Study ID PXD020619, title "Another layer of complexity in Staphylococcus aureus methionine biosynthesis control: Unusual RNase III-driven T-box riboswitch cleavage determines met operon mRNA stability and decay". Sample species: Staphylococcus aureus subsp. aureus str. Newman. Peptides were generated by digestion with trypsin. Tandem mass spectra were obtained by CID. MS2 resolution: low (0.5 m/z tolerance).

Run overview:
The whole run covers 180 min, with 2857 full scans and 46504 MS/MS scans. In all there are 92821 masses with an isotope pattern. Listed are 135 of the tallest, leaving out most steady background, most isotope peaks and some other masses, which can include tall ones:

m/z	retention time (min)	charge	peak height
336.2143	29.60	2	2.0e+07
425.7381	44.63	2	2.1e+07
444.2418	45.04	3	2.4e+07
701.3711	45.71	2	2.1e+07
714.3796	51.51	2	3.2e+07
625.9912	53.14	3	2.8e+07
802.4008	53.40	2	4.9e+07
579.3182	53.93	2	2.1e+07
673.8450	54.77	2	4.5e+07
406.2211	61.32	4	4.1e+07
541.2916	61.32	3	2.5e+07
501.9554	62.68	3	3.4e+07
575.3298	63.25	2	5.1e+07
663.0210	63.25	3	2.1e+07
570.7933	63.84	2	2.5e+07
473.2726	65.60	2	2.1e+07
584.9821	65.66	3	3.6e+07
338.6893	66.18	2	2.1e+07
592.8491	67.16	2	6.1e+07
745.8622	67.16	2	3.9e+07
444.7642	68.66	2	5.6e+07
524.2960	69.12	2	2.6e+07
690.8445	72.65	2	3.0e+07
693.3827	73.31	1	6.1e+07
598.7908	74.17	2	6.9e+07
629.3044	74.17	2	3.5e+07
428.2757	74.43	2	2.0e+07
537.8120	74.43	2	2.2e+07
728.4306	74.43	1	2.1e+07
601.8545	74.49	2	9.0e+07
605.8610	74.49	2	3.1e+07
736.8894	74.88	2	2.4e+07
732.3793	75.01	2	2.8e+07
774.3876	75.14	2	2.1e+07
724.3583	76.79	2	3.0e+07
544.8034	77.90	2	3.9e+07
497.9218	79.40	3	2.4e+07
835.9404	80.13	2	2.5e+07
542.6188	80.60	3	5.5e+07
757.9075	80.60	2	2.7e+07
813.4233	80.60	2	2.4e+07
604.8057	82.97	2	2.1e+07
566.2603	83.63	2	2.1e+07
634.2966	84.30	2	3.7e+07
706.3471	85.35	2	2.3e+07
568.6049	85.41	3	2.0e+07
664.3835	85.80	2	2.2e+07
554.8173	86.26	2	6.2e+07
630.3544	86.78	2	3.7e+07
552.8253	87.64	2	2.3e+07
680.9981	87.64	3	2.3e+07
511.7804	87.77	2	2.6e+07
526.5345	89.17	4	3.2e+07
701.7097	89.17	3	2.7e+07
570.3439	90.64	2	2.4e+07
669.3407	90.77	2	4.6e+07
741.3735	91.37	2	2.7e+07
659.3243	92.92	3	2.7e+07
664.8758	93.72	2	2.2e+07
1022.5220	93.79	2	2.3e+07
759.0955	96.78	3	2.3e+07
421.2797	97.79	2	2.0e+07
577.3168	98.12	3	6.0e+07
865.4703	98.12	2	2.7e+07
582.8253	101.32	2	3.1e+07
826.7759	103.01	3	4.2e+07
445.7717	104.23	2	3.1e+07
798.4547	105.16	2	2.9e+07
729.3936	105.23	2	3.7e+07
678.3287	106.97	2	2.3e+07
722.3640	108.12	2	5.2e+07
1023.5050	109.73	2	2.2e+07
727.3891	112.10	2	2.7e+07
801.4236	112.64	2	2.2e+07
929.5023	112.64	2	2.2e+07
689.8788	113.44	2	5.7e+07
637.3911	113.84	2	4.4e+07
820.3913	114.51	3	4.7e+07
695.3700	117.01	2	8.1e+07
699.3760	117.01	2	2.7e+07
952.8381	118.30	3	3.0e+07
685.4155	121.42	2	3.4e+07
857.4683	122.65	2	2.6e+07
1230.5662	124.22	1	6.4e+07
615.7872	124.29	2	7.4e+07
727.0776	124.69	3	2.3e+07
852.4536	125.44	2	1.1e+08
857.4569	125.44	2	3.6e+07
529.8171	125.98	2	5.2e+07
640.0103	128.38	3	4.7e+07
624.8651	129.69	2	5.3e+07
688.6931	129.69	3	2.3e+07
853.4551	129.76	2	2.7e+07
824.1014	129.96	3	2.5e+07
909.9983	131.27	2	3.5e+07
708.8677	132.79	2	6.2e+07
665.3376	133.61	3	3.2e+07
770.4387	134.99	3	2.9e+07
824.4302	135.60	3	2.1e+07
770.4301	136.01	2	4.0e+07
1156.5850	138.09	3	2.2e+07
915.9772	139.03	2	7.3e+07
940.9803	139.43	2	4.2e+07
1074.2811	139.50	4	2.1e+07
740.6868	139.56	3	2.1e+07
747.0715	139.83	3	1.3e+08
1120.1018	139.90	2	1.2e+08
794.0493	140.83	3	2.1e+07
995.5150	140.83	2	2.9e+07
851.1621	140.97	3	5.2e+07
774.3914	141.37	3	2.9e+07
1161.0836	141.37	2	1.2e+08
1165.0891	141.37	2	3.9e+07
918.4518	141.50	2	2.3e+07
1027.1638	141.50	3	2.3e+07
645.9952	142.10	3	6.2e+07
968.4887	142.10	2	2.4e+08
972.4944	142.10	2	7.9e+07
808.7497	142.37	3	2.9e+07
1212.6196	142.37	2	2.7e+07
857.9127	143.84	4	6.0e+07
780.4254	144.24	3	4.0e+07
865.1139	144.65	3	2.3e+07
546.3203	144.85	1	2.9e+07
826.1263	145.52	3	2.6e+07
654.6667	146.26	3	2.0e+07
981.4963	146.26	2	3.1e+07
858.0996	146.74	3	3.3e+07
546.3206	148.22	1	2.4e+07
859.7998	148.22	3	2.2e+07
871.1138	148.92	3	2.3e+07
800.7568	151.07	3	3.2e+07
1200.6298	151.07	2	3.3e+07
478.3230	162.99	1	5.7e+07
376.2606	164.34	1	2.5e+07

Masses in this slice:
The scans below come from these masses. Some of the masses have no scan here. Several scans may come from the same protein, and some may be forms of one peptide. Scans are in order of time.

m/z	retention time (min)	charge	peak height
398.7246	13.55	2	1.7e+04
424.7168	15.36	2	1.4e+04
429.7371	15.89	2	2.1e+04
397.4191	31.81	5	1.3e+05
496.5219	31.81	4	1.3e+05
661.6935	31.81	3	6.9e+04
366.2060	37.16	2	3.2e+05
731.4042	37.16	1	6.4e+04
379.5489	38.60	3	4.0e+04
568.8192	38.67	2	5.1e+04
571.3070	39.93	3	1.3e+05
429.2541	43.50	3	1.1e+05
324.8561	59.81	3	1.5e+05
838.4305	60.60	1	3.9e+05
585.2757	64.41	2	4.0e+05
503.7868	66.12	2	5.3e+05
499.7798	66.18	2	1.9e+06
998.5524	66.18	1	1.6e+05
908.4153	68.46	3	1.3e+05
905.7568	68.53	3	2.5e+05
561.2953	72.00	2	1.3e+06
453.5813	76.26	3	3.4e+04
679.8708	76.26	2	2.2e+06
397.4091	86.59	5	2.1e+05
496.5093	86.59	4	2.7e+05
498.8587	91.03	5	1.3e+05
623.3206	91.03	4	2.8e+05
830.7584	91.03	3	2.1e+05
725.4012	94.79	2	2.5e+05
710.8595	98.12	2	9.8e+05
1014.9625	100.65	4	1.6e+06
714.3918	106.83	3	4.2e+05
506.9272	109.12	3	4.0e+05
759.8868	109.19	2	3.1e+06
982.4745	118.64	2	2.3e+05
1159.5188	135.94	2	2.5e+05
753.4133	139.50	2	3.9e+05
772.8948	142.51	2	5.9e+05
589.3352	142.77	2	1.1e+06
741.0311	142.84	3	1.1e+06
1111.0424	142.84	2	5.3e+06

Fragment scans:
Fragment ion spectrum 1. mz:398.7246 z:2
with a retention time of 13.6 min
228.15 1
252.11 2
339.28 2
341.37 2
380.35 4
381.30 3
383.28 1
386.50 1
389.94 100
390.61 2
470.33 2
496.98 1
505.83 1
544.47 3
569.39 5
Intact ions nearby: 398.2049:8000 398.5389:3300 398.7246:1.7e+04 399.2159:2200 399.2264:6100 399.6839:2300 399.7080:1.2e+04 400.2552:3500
Best candidate: QVVSAHR (95%)
Protein: N5-carboxyaminoimidazole ribonucleotide mutase (purE, A0A0H3K7Y1)
Explained peaks: [(389.94, "precursor-H2O²⁺"), (569.39, "y5")]

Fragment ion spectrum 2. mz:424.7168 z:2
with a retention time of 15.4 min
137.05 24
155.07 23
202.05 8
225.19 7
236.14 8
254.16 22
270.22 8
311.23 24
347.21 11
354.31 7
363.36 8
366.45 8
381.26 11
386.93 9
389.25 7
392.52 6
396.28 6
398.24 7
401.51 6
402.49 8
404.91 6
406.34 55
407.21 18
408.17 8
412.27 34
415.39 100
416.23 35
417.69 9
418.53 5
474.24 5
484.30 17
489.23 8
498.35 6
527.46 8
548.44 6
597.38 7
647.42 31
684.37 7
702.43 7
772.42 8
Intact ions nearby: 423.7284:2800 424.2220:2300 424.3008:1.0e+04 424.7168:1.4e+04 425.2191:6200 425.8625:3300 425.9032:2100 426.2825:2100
Best candidate: SNYHSLK (99%)
Protein: Aspartate carbamoyltransferase catalytic subunit (pyrB, A6QGA1)
Explained peaks: [(202.05, "b2"), (347.21, "y3 or b3-H2O"), (381.26, "y6²⁺"), (415.39, "precursor-H2O²⁺"), (474.24, "a4"), (484.30, "y4"), (647.42, "y5"), (684.37, "b6-H2O"), (702.43, "b6")]

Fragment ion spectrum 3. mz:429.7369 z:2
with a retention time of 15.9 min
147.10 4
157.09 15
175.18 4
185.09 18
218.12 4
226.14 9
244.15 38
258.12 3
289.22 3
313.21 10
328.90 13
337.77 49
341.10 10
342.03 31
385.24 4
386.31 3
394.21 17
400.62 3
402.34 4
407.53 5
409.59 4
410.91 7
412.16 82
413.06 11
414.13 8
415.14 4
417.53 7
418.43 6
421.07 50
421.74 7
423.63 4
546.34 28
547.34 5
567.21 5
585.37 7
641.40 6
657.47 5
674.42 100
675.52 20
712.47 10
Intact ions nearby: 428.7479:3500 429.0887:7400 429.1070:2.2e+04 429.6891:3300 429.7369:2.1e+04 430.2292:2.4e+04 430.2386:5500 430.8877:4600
Best candidate: AIQEQAAK (99%)
Protein: Glutamate-1-semialdehyde 2,1-aminomutase 2 (hemL2, A6QI46)
Explained peaks: [(147.10, "y1"), (157.09, "a2"), (185.09, "b2"), (218.12, "y2"), (289.22, "y3"), (313.21, "b3"), (328.90, "y6-H2O²⁺"), (337.77, "y6²⁺"), (394.21, "y7²⁺"), (421.07, "precursor-H2O²⁺"), (546.34, "y5"), (547.34, "y5+i"), (641.40, "b6"), (657.47, "y6-NH3"), (674.42, "y6"), (675.52, "y6+i"), (712.47, "b7")]

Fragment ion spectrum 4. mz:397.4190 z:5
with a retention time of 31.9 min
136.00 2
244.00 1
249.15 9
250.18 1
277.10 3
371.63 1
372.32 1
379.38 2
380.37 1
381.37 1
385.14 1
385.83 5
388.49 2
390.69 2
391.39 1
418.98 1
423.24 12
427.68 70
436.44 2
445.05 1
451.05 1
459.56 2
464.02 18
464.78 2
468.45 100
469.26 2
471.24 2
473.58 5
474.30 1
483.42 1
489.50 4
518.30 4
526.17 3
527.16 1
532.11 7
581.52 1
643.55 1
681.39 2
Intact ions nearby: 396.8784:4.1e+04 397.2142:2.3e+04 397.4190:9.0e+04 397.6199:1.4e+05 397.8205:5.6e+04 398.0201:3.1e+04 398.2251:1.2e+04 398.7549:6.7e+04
Best candidate: IYIKDENVHTNANVKPK (99%)
Protein: Pyruvate carboxylase (pycA, A0A0H3JRU9)
Explained peaks: [(136.00, "imm(Y)"), (249.15, "a2"), (277.10, "b2"), (385.83, "y7²⁺"), (427.68, "y8-H2O²⁺ or y8-NH3²⁺"), (436.44, "y8²⁺"), (489.50, "y13³⁺"), (518.30, "b4")]

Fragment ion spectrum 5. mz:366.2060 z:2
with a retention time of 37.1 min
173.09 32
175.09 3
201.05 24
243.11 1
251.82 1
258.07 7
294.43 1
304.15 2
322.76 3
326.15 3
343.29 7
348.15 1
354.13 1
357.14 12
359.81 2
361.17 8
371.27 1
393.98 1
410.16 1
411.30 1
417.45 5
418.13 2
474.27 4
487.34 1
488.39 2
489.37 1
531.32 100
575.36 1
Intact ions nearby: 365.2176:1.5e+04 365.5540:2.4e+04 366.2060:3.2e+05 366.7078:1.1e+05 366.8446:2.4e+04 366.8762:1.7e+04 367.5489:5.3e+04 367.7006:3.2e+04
Best candidate: SLGLGER (99%)
Protein: Pyruvate carboxylase (pycA, A0A0H3JRU9)
Explained peaks: [(173.09, "a2"), (175.09, "y1"), (201.05, "b2"), (258.07, "b3"), (322.76, "y6²⁺"), (357.14, "precursor-H2O²⁺"), (361.17, "y3"), (474.27, "y4"), (531.32, "y5")]

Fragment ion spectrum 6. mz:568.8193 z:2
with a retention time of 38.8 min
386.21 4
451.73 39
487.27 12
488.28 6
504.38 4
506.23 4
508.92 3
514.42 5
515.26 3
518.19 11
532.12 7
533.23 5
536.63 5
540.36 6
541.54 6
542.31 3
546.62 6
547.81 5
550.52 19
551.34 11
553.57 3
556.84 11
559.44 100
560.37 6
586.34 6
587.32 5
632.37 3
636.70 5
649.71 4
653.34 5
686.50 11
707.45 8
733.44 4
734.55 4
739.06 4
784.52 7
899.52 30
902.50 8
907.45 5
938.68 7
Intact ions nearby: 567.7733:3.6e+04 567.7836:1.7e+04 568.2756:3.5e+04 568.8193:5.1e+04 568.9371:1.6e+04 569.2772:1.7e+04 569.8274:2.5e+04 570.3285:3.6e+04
Best candidate: TK[Label:13C(6)15N(2)]DMINIASK[Label:13C(6)15N(2)] (99%)
Protein: Pyruvate carboxylase (pycA, A0A0H3JRU9)
Explained peaks: [(518.19, "y9²⁺"), (540.36, "y5"), (559.44, "precursor-H2O²⁺"), (653.34, "y6"), (784.52, "y7"), (899.52, "y8")]

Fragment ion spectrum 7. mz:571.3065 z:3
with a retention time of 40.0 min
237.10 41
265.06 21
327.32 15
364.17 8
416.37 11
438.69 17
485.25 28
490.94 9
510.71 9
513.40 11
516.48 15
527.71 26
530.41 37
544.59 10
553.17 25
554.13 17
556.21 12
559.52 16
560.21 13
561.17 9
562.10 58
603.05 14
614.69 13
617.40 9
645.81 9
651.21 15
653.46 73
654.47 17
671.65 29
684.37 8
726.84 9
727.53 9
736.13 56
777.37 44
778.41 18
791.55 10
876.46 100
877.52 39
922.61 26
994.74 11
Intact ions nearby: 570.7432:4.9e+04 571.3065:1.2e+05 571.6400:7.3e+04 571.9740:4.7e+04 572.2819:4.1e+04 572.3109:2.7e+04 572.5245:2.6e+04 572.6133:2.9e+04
Best candidate: LQEHAIVMHPAPVNR (99%)
Protein: Aspartate carbamoyltransferase catalytic subunit (pyrB, A6QGA1)
Explained peaks: [(327.32, "y6²⁺"), (485.25, "y4"), (510.71, "y9²⁺"), (530.41, "b9²⁺"), (556.21, "y5"), (603.05, "y11²⁺"), (614.69, "b11²⁺"), (653.46, "y6"), (654.47, "y6+i"), (671.65, "y12²⁺"), (736.13, "y13²⁺"), (791.55, "b7"), (922.61, "b8")]

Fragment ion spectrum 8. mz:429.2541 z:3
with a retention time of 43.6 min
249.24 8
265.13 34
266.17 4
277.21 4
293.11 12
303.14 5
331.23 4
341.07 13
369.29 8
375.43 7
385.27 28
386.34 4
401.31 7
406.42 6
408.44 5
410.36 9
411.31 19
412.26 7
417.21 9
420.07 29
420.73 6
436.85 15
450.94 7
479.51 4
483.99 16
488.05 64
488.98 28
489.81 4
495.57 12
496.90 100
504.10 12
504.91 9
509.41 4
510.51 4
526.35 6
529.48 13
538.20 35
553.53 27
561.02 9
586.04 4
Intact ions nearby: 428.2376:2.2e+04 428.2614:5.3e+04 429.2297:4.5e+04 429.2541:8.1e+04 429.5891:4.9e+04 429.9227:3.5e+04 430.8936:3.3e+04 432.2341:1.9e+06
Best candidate: no peptide assigned

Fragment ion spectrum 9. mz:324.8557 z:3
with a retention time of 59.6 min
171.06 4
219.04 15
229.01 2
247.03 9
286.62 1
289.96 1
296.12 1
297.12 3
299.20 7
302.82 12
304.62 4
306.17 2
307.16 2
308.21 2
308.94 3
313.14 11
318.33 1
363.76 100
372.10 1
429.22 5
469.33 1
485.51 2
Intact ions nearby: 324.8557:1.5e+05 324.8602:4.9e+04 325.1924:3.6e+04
Best candidate: DMAGLLKPK (98%)
Protein: Pyruvate carboxylase (pycA, A0A0H3JRU9)
Explained peaks: [(219.04, "a2"), (247.03, "b2"), (363.76, "y7²⁺"), (429.22, "y8²⁺")]

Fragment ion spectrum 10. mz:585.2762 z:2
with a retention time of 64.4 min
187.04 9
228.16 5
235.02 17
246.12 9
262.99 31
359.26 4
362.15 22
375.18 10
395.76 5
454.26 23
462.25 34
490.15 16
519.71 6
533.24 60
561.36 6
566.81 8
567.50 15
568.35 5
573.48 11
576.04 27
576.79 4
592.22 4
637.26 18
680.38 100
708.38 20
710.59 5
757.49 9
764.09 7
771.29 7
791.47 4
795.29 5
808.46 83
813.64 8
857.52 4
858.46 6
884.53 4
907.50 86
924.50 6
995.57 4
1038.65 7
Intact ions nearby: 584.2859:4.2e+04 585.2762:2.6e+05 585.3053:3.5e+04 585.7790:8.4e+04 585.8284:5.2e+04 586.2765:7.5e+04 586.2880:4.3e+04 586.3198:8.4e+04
Best candidate: MMVQFASEAR (99%)
Protein: N5-carboxyaminoimidazole ribonucleotide mutase (purE, A0A0H3K7Y1)
Explained peaks: [(228.16, "y2-H2O"), (235.02, "a2"), (246.12, "y2"), (262.99, "b2"), (362.15, "b3"), (375.18, "y3"), (395.76, "y7-H2O²⁺"), (454.26, "y8²⁺"), (462.25, "y4"), (490.15, "b4"), (519.71, "y9²⁺"), (533.24, "y5"), (576.04, "precursor-H2O²⁺"), (637.26, "b5"), (680.38, "y6"), (708.38, "b6"), (791.47, "y7-NH3"), (795.29, "b7"), (808.46, "y7"), (907.50, "y8"), (924.50, "b8"), (995.57, "b9"), (1038.65, "y9")]

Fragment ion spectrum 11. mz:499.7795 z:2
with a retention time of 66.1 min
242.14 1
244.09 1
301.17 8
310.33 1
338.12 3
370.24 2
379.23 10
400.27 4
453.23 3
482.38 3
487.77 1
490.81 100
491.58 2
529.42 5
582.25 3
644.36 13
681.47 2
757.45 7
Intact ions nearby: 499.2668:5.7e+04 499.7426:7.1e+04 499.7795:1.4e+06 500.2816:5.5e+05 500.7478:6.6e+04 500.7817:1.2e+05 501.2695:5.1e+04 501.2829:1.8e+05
Best candidate: QLLDEVGPK (99%)
Protein: Pyruvate carboxylase (pycA, A0A0H3JRU9)
Explained peaks: [(242.14, "b2"), (244.09, "y2"), (301.17, "y3"), (338.12, "b3-NH3"), (379.23, "y7²⁺"), (400.27, "y4"), (453.23, "b4-NH3"), (490.81, "precursor-H2O²⁺"), (529.42, "y5"), (582.25, "b5-NH3"), (644.36, "y6"), (681.47, "b6-NH3"), (757.45, "y7")]

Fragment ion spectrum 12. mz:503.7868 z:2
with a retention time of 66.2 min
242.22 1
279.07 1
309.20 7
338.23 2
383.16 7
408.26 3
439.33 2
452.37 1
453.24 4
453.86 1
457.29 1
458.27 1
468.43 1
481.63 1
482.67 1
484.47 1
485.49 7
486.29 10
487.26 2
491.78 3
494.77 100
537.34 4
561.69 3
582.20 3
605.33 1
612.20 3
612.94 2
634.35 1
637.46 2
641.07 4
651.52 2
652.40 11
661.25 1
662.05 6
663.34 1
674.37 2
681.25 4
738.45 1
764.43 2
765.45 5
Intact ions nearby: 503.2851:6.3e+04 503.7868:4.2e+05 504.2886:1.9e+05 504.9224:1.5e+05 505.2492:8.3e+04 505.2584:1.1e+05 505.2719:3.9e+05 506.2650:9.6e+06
Compared with scan 11, this peptide measures about 8.01 Da heavier. Shifted by that mass: that scan's y3 to 309.20, y4 to 408.26, y5 to 537.34, y6 to 652.40, y7 to 765.45.
Best candidate: QLLDEVGPK[Label:13C(6)15N(2)] (99%)
Protein: Pyruvate carboxylase (pycA, A0A0H3JRU9)
Explained peaks: [(309.20, "y3"), (383.16, "y7²⁺"), (408.26, "y4"), (453.24, "b4-NH3"), (494.77, "precursor-H2O²⁺"), (537.34, "y5"), (652.40, "y6"), (765.45, "y7")]

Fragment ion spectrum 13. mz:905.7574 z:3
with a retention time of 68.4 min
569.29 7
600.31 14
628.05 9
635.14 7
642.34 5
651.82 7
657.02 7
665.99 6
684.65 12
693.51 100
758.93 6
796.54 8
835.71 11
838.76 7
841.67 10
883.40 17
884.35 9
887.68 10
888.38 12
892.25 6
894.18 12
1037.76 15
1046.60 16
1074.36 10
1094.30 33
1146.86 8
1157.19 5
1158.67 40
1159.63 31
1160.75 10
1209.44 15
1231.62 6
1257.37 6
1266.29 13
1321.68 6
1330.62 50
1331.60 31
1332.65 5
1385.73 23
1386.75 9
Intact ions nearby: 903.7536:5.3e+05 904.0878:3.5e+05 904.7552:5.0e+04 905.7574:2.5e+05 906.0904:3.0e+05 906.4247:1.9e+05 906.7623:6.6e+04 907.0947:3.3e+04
Best candidate: SPNTEIYQHEMPGGQYSNLSQQAK[Label:13C(6)15N(2)] (99%)
Protein: Pyruvate carboxylase (pycA, A0A0H3JRU9)
Explained peaks: [(569.29, "y5"), (600.31, "b10²⁺"), (642.34, "b6"), (665.99, "b11²⁺"), (693.51, "y13²⁺"), (758.93, "y14²⁺"), (796.54, "y7"), (835.71, "b15²⁺"), (883.40, "y8 or y16-NH3²⁺"), (892.25, "y16²⁺"), (1037.76, "y18²⁺"), (1046.60, "y9"), (1074.36, "b19²⁺"), (1094.30, "y19²⁺"), (1158.67, "y20²⁺"), (1209.44, "y21²⁺"), (1231.62, "y11"), (1266.29, "y22²⁺"), (1330.62, "b11"), (1331.60, "b11+i"), (1385.73, "y13"), (1386.75, "y13+i")]

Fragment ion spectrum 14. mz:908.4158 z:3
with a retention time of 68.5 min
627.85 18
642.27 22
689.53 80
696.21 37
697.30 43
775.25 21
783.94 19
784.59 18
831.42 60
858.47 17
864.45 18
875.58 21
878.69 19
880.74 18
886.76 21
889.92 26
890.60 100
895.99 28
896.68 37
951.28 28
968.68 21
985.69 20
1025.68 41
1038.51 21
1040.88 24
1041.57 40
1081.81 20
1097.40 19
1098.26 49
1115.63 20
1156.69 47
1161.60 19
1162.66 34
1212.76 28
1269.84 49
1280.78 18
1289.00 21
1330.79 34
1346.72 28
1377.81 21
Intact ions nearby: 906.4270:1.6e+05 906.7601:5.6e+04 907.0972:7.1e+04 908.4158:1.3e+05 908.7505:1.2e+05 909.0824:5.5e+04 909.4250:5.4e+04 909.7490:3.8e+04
Relative to scan 13, this peptide measures about 7.98 Da heavier. Recurring here: scan 13's b6. Shifted by that mass, divided by the ion's charge: scan 13's y16²⁺ to 895.99, y18²⁺ to 1041.57, y19²⁺ to 1098.26, y20²⁺ to 1162.66, y22²⁺ to 1269.84.
Best candidate: SPNTEIYQHEM[Oxidation]PGGQYSNLSQQAK (95%)
Protein: Pyruvate carboxylase (pycA, A0A0H3JRU9)
Explained peaks: [(642.27, "b6"), (689.53, "y13²⁺"), (858.47, "y8-NH3"), (875.58, "y8"), (895.99, "y16²⁺"), (968.68, "b17²⁺"), (1025.68, "b18²⁺"), (1038.51, "y9"), (1041.57, "y18²⁺"), (1098.26, "y19²⁺"), (1162.66, "y20²⁺"), (1269.84, "y22²⁺"), (1289.00, "b23²⁺"), (1346.72, "b11"), (1377.81, "y13")]

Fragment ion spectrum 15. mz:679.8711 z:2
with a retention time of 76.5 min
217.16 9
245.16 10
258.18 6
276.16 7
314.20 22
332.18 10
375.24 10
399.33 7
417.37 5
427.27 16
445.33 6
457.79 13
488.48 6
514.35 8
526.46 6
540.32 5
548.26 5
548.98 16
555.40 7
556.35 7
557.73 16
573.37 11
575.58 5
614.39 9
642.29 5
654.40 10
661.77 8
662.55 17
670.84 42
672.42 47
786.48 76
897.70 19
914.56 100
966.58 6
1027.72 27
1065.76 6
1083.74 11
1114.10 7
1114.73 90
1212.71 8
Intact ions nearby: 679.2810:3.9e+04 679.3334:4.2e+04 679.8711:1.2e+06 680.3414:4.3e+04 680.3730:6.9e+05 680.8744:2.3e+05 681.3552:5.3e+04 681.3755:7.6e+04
Best candidate: MLSIQNPSLVEK (99%)
Protein: N5-carboxyaminoimidazole ribonucleotide mutase (purE, A0A0H3K7Y1)
Explained peaks: [(217.16, "a2"), (245.16, "b2"), (258.18, "y2-H2O"), (276.16, "y2"), (314.20, "b3-H2O"), (332.18, "b3"), (375.24, "y3"), (417.37, "a4"), (427.27, "b4-H2O"), (445.33, "b4"), (457.79, "y8²⁺"), (488.48, "y4"), (514.35, "y9²⁺"), (548.98, "y10-H2O²⁺"), (555.40, "b5-H2O"), (557.73, "y10²⁺"), (573.37, "b5"), (575.58, "y5"), (614.39, "y11²⁺"), (654.40, "y6-H2O"), (670.84, "precursor-H2O²⁺"), (672.42, "y6"), (786.48, "y7"), (914.56, "y8"), (966.58, "b9-H2O"), (1027.72, "y9"), (1065.76, "b10-H2O"), (1083.74, "b10"), (1114.73, "y10"), (1212.71, "b11")]

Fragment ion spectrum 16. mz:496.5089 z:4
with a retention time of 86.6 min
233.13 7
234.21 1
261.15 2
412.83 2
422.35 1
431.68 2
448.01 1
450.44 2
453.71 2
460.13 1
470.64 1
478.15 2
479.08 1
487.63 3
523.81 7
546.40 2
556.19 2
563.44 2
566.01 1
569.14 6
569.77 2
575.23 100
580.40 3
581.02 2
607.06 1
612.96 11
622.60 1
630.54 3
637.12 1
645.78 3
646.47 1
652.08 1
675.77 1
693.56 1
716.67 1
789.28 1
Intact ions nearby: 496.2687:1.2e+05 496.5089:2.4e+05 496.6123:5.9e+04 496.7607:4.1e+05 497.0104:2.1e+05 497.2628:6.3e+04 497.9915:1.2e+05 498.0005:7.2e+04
Best candidate: FIGPHLEHLDMFGDKVK (99%)
Protein: Pyruvate carboxylase (pycA, A0A0H3JRU9)
Explained peaks: [(233.13, "a2"), (261.15, "b2"), (478.15, "y12³⁺"), (523.81, "y13³⁺"), (546.40, "y5"), (556.19, "y14³⁺"), (575.23, "y15³⁺"), (580.40, "b10²⁺"), (612.96, "y16³⁺ or b16³⁺"), (645.78, "b11²⁺")]

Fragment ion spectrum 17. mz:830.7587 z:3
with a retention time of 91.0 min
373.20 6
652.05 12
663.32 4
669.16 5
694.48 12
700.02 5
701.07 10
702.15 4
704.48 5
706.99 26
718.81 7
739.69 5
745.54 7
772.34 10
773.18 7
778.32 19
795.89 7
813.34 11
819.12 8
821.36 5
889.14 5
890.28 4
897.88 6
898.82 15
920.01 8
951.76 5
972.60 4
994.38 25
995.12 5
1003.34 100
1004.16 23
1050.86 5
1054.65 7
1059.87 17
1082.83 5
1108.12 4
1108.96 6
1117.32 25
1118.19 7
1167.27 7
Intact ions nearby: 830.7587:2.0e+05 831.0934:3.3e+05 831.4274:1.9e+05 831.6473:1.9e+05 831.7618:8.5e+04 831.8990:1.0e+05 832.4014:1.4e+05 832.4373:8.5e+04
Best candidate: SAVDLPIHLHTHDTSGN[Deamidated]GLLTYK (85%)
Protein: Pyruvate carboxylase (pycA, A0A0H3JRU9)
Explained peaks: [(373.20, "b4"), (694.48, "y6"), (704.48, "y13²⁺"), (706.99, "y19³⁺"), (778.32, "y21³⁺"), (813.34, "b15²⁺"), (898.82, "b17²⁺"), (994.38, "y18-H2O²⁺ or y18-NH3²⁺"), (1003.34, "y18²⁺"), (1054.65, "y10"), (1059.87, "y19²⁺"), (1108.12, "y20-H2O²⁺"), (1117.32, "y20²⁺")]

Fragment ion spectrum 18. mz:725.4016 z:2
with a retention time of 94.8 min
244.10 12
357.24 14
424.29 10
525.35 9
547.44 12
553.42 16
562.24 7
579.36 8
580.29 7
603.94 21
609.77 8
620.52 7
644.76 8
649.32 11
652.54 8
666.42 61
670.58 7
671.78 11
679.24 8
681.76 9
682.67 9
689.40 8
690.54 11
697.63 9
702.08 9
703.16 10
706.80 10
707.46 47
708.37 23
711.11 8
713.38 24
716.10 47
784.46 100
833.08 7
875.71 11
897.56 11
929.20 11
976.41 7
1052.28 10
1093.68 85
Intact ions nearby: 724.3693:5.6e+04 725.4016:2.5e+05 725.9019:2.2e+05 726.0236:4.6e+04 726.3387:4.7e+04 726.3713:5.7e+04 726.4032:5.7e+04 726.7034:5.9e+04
Best candidate: [Carbamidomethyl]-ADLPVIPGTDGPIK (35%)
Protein: Pyruvate carboxylase (pycA, A0A0H3JRU9), if the peptide is right
Explained peaks: [(244.10, "b2"), (357.24, "b3 or y3"), (525.35, "a5"), (547.44, "y11²⁺"), (553.42, "b5"), (603.94, "y12²⁺"), (666.42, "b6"), (716.10, "precursor-H2O²⁺"), (784.46, "y8"), (897.56, "y9"), (1093.68, "y11")]

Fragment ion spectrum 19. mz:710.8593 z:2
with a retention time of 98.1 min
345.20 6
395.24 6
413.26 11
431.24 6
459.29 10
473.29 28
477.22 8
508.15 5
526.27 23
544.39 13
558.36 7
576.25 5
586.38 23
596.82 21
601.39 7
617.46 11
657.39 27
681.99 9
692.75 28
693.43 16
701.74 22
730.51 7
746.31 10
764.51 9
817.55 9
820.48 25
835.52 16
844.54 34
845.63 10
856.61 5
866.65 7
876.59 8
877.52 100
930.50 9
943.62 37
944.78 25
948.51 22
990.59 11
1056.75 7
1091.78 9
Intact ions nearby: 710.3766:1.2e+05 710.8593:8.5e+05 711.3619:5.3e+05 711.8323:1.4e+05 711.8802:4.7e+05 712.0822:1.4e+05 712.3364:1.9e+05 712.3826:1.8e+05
Best candidate: DITTLGYAIQC[Carbamidomethyl]R[Label:13C(6)15N(4)] (99%)
Protein: Pyruvate carboxylase (pycA, A0A0H3JRU9)
Explained peaks: [(345.20, "y2"), (413.26, "b4-H2O"), (431.24, "b4"), (473.29, "y3"), (526.27, "b5-H2O"), (544.39, "b5"), (586.38, "y4"), (596.82, "y10²⁺"), (601.39, "b6"), (657.39, "y5"), (701.74, "precursor-H2O²⁺"), (764.51, "b7"), (817.55, "b8-H2O"), (820.48, "y6"), (835.52, "b8"), (877.52, "y7"), (930.50, "b9-H2O"), (948.51, "b9"), (990.59, "y8")]

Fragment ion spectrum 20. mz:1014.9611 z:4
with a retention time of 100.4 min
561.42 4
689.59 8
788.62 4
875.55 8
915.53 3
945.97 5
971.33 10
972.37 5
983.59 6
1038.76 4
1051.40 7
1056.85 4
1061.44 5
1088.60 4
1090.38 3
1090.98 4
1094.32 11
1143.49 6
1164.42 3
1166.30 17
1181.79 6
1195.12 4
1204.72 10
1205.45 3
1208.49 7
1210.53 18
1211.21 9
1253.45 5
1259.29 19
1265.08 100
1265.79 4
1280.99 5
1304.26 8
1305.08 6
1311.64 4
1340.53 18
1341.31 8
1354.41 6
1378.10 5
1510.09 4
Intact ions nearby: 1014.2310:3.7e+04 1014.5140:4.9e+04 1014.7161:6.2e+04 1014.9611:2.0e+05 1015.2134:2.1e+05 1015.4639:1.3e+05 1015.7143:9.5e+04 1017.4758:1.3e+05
Best candidate: TYYSDFESDIKSPN[Deamidated]TEIYQHEMPGGQYSNLSQQAK (35%); or TYYSDFESDIKSPNTEIYQHEMPGGQYSNLSQQAK picked at isotope +1 (25%); or TYYSDFESDIKSPNTEIYQ[Deamidated]HEMPGGQYSNLSQQAK (25%)
Protein: Pyruvate carboxylase (pycA, A0A0H3JRU9)
Explained peaks (best match): [(561.42, "y5"), (689.59, "y13²⁺ or y18³⁺"), (788.62, "y7"), (875.55, "y8"), (1038.76, "y9"), (1090.38, "y19²⁺"), (1094.32, "y29³⁺"), (1143.49, "y30³⁺"), (1205.45, "y21²⁺"), (1210.53, "b20²⁺"), (1259.29, "y33-H2O³⁺"), (1265.08, "y33³⁺"), (1340.53, "b22²⁺")]

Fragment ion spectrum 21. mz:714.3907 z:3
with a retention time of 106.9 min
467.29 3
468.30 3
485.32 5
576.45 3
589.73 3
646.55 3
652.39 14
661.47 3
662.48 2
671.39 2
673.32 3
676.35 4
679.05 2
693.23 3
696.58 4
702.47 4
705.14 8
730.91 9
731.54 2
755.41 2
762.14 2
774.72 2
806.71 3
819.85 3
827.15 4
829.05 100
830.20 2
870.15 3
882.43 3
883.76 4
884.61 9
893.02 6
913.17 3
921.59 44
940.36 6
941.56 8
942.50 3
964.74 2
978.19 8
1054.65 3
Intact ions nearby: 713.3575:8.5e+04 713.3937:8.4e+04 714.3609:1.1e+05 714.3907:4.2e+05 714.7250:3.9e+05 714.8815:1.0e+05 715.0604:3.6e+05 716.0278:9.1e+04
Best candidate: GEIGQPVN[Deamidated]GFNKDLQAVILK (90%)
Protein: Pyruvate carboxylase (pycA, A0A0H3JRU9)
Explained peaks: [(467.29, "b5-H2O"), (485.32, "b5"), (652.39, "y18³⁺"), (671.39, "y6"), (730.91, "y13²⁺"), (829.05, "y15²⁺"), (893.02, "y16²⁺"), (921.59, "y17²⁺"), (941.56, "b18²⁺"), (978.19, "y18²⁺")]

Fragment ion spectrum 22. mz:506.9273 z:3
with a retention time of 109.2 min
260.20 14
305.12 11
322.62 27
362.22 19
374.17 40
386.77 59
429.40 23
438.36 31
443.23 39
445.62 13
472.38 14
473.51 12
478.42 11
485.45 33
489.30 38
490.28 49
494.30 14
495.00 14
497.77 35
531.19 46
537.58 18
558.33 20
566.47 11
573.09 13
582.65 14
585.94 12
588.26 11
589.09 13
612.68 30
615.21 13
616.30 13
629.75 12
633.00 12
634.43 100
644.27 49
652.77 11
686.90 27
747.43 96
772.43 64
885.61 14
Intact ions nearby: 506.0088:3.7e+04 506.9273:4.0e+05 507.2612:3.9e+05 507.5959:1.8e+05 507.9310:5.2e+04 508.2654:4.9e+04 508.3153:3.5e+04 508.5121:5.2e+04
Best candidate: IC[Carbamidomethyl]DAAIQLMENIK (99%)
Protein: Pyruvate carboxylase (pycA, A0A0H3JRU9)
Explained peaks: [(260.20, "y2"), (322.62, "b6²⁺"), (374.17, "y3"), (386.77, "b7²⁺"), (429.40, "y7-H2O²⁺"), (438.36, "y7²⁺"), (443.23, "b8²⁺"), (495.00, "y8²⁺"), (531.19, "b5"), (634.43, "y5"), (644.27, "b6"), (686.90, "b12²⁺"), (747.43, "y6"), (772.43, "b7"), (885.61, "b8")]

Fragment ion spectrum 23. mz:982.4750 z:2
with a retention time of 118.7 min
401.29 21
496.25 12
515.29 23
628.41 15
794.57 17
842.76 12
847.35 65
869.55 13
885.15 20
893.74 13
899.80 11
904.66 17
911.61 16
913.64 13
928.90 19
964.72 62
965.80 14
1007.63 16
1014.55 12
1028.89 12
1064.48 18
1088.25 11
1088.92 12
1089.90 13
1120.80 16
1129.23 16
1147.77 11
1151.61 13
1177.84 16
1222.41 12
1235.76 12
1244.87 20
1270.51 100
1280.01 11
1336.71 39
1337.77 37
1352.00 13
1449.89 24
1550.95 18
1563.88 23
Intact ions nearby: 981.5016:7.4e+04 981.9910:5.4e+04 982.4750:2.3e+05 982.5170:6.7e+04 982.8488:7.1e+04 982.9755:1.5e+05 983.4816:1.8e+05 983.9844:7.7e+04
Best candidate: [Delta:H(2)C(2)]-ISEGTIC[Carbamidomethyl]YTGDILNPER (85%)
Protein: Pyruvate carboxylase (pycA, A0A0H3JRU9)
Explained peaks: [(401.29, "y3"), (496.25, "b5-H2O"), (515.29, "y4"), (628.41, "y5"), (869.55, "y15²⁺"), (913.64, "y8"), (1014.55, "y9"), (1177.84, "y10"), (1336.71, "b12"), (1337.77, "y11"), (1449.89, "b13"), (1563.88, "b14")]

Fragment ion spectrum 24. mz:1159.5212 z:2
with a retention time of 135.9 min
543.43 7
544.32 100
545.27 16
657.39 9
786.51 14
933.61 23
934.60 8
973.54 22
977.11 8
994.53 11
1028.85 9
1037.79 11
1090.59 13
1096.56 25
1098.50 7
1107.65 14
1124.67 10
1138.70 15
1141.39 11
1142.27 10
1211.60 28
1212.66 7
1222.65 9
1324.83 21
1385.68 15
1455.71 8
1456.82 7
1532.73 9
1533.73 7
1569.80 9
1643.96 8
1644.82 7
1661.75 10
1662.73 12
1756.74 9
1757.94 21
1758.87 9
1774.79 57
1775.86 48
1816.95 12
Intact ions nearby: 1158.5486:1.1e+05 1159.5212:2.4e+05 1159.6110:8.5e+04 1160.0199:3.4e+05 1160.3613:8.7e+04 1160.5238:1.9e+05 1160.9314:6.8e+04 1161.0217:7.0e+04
Best candidate: IMQESC[Carbamidomethyl]NMLDYFEIPYEK[Label:13C(6)15N(2)] (99%)
Protein: N5-carboxyaminoimidazole ribonucleotide mutase (purE, A0A0H3K7Y1)
Explained peaks: [(544.32, "y4"), (545.27, "y4+i"), (657.39, "y5"), (786.51, "y6"), (933.61, "y7"), (934.60, "y7+i"), (973.54, "y15²⁺"), (994.53, "b8"), (1037.79, "y16²⁺"), (1090.59, "b9-NH3"), (1096.56, "y8"), (1107.65, "b9"), (1211.60, "y9"), (1212.66, "y9+i"), (1222.65, "b10"), (1324.83, "y10"), (1385.68, "b11"), (1455.71, "y11"), (1456.82, "y11+i"), (1532.73, "b12"), (1533.73, "b12+i"), (1569.80, "y12"), (1661.75, "b13"), (1662.73, "b13+i"), (1756.74, "b14-H2O"), (1757.94, "b14-NH3"), (1758.87, "b14-NH3+i"), (1774.79, "b14"), (1775.86, "b14+i"), (1816.95, "y14")]

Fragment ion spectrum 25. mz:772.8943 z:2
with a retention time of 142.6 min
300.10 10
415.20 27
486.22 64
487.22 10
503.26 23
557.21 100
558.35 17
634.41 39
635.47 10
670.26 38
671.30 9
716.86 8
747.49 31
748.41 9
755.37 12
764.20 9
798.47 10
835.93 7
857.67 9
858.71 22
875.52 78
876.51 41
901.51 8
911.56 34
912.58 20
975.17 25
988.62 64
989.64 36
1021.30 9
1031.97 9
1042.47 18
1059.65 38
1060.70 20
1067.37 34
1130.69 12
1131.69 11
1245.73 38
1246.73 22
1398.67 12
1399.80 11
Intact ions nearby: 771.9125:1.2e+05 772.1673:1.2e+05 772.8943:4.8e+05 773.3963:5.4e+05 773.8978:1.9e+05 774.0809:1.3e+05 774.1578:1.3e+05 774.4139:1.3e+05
Relative to scan 22, this peptide measures about 26.01 Da heavier. The peaks in common include scan 22's y5 and y6. Moved by the same mass: scan 22's b5 to 557.21, b6 to 670.26, b7 to 798.47, b8 to 911.56.
Best candidate: [Delta:H(2)C(2)]-IC[Carbamidomethyl]DAAIQLMENIK (90%)
Protein: Pyruvate carboxylase (pycA, A0A0H3JRU9)
Explained peaks: [(300.10, "b2"), (415.20, "b3"), (486.22, "b4"), (487.22, "b4+i"), (503.26, "y4"), (557.21, "b5"), (558.35, "b5+i"), (634.41, "y5"), (635.47, "y5+i"), (670.26, "b6"), (671.30, "b6+i"), (747.49, "y6"), (748.41, "y6+i"), (764.20, "precursor-H2O²⁺"), (798.47, "b7"), (875.52, "y7"), (876.51, "y7+i"), (911.56, "b8"), (912.58, "b8+i"), (988.62, "y8"), (989.64, "y8+i"), (1042.47, "b9"), (1059.65, "y9"), (1060.70, "y9+i"), (1130.69, "y10"), (1131.69, "y10+i"), (1245.73, "y11"), (1246.73, "y11+i"), (1398.67, "b12"), (1399.80, "b12+i")]

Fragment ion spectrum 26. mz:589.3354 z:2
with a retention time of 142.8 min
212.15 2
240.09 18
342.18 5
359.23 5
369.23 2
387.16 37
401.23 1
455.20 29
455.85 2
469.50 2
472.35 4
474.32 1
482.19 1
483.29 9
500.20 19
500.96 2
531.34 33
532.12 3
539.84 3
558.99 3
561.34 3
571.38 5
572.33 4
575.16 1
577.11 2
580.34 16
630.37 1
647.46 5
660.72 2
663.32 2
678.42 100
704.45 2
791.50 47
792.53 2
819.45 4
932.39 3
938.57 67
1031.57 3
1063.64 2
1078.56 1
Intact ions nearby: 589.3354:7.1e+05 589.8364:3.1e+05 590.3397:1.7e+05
Best candidate: none found

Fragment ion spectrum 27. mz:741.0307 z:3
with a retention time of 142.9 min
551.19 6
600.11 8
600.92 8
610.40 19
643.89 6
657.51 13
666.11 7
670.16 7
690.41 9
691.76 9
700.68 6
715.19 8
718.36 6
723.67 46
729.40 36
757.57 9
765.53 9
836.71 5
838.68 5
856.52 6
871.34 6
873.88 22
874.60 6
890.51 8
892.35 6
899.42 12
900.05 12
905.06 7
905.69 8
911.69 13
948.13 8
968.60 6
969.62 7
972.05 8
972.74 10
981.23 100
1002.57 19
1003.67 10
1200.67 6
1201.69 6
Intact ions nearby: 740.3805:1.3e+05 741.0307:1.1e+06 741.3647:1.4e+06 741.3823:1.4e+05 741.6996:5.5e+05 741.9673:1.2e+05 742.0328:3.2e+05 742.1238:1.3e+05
Best candidate: NQYGNLSLLDTPTFFFGMR (90%)
Protein: Pyruvate carboxylase (pycA, A0A0H3JRU9)
Explained peaks: [(600.92, "y10-H2O²⁺"), (657.51, "y5"), (690.41, "b6"), (757.57, "y13-H2O²⁺"), (856.52, "b15²⁺"), (890.51, "b8"), (905.69, "y7"), (981.23, "y17-H2O²⁺"), (1002.57, "y8"), (1200.67, "y10-H2O")]

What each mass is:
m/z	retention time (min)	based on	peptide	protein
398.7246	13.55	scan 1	QVVSAHR	purE
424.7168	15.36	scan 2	SNYHSLK	pyrB
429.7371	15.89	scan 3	AIQEQAAK	hemL2
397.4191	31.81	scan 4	IYIKDENVHTNANVKPK	pycA
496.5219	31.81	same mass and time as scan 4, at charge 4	IYIKDENVHTNANVKPK	pycA
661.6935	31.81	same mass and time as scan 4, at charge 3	IYIKDENVHTNANVKPK	pycA
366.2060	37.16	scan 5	SLGLGER	pycA
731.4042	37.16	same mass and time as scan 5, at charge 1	SLGLGER	pycA
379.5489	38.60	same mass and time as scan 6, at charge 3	TK[Label:13C(6)15N(2)]DMINIASK[Label:13C(6)15N(2)]	pycA
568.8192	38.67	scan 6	TK[Label:13C(6)15N(2)]DMINIASK[Label:13C(6)15N(2)]	pycA
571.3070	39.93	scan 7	LQEHAIVMHPAPVNR	pyrB
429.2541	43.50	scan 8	unassigned	-
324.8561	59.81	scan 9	DMAGLLKPK	pycA
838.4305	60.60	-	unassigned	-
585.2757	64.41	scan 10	MMVQFASEAR	purE
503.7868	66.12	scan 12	QLLDEVGPK[Label:13C(6)15N(2)]	pycA
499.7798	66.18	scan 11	QLLDEVGPK	pycA
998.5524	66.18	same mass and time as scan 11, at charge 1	QLLDEVGPK	pycA
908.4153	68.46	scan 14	SPNTEIYQHEM[Oxidation]PGGQYSNLSQQAK	pycA
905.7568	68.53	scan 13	SPNTEIYQHEMPGGQYSNLSQQAK[Label:13C(6)15N(2)]	pycA
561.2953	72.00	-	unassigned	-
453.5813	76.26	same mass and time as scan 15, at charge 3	MLSIQNPSLVEK	purE
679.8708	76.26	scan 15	MLSIQNPSLVEK	purE
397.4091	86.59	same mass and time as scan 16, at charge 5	FIGPHLEHLDMFGDKVK	pycA
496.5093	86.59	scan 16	FIGPHLEHLDMFGDKVK	pycA
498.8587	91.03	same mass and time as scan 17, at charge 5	SAVDLPIHLHTHDTSGN[Deamidated]GLLTYK	pycA
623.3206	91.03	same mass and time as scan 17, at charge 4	SAVDLPIHLHTHDTSGN[Deamidated]GLLTYK	pycA
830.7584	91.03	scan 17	SAVDLPIHLHTHDTSGN[Deamidated]GLLTYK	pycA
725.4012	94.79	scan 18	[Carbamidomethyl]-ADLPVIPGTDGPIK (only a guess)	pycA, if the peptide is right
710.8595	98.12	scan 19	DITTLGYAIQC[Carbamidomethyl]R[Label:13C(6)15N(4)]	pycA
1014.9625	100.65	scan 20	TYYSDFESDIKSPN[Deamidated]TEIYQHEMPGGQYSNLSQQAK (modification uncertain)	pycA
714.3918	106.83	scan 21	GEIGQPVN[Deamidated]GFNKDLQAVILK	pycA
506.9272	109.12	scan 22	IC[Carbamidomethyl]DAAIQLMENIK	pycA
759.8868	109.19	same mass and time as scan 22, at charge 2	IC[Carbamidomethyl]DAAIQLMENIK	pycA
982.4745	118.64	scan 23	[Delta:H(2)C(2)]-ISEGTIC[Carbamidomethyl]YTGDILNPER	pycA
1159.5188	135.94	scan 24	IMQESC[Carbamidomethyl]NMLDYFEIPYEK[Label:13C(6)15N(2)]	purE
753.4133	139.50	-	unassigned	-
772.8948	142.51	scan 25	[Delta:H(2)C(2)]-IC[Carbamidomethyl]DAAIQLMENIK	pycA
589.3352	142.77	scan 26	unassigned	-
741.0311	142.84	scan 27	NQYGNLSLLDTPTFFFGMR	pycA
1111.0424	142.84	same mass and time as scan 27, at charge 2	NQYGNLSLLDTPTFFFGMR	pycA

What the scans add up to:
- Scans 1, 10, 15 and 24: 4 peptides of N5-carboxyaminoimidazole ribonucleotide mutase (purE, A0A0H3K7Y1). These scans cover residues 15-39, 43-52 and 129-140 of its 160 residues.
- Scans 2 and 7: 2 peptides of Aspartate carbamoyltransferase catalytic subunit (pyrB, A6QGA1). These scans cover residues 164-170 and 243-257 of its 293 residues.
- Scans 4, 5, 6, 9, 11, 12, 13, 14, 16, 17, 19, 20, 21, 22, 23, 25 and 27: 14 peptides of Pyruvate carboxylase (pycA, A0A0H3JRU9). These scans cover residues 105-121, 258-270, 335-346, 513-521, 554-563, 669-685, 713-721, 732-754, 813-854, 918-937, 993-1011 and 1055-1071 of its 1150 residues. Scan 18 may belong here too.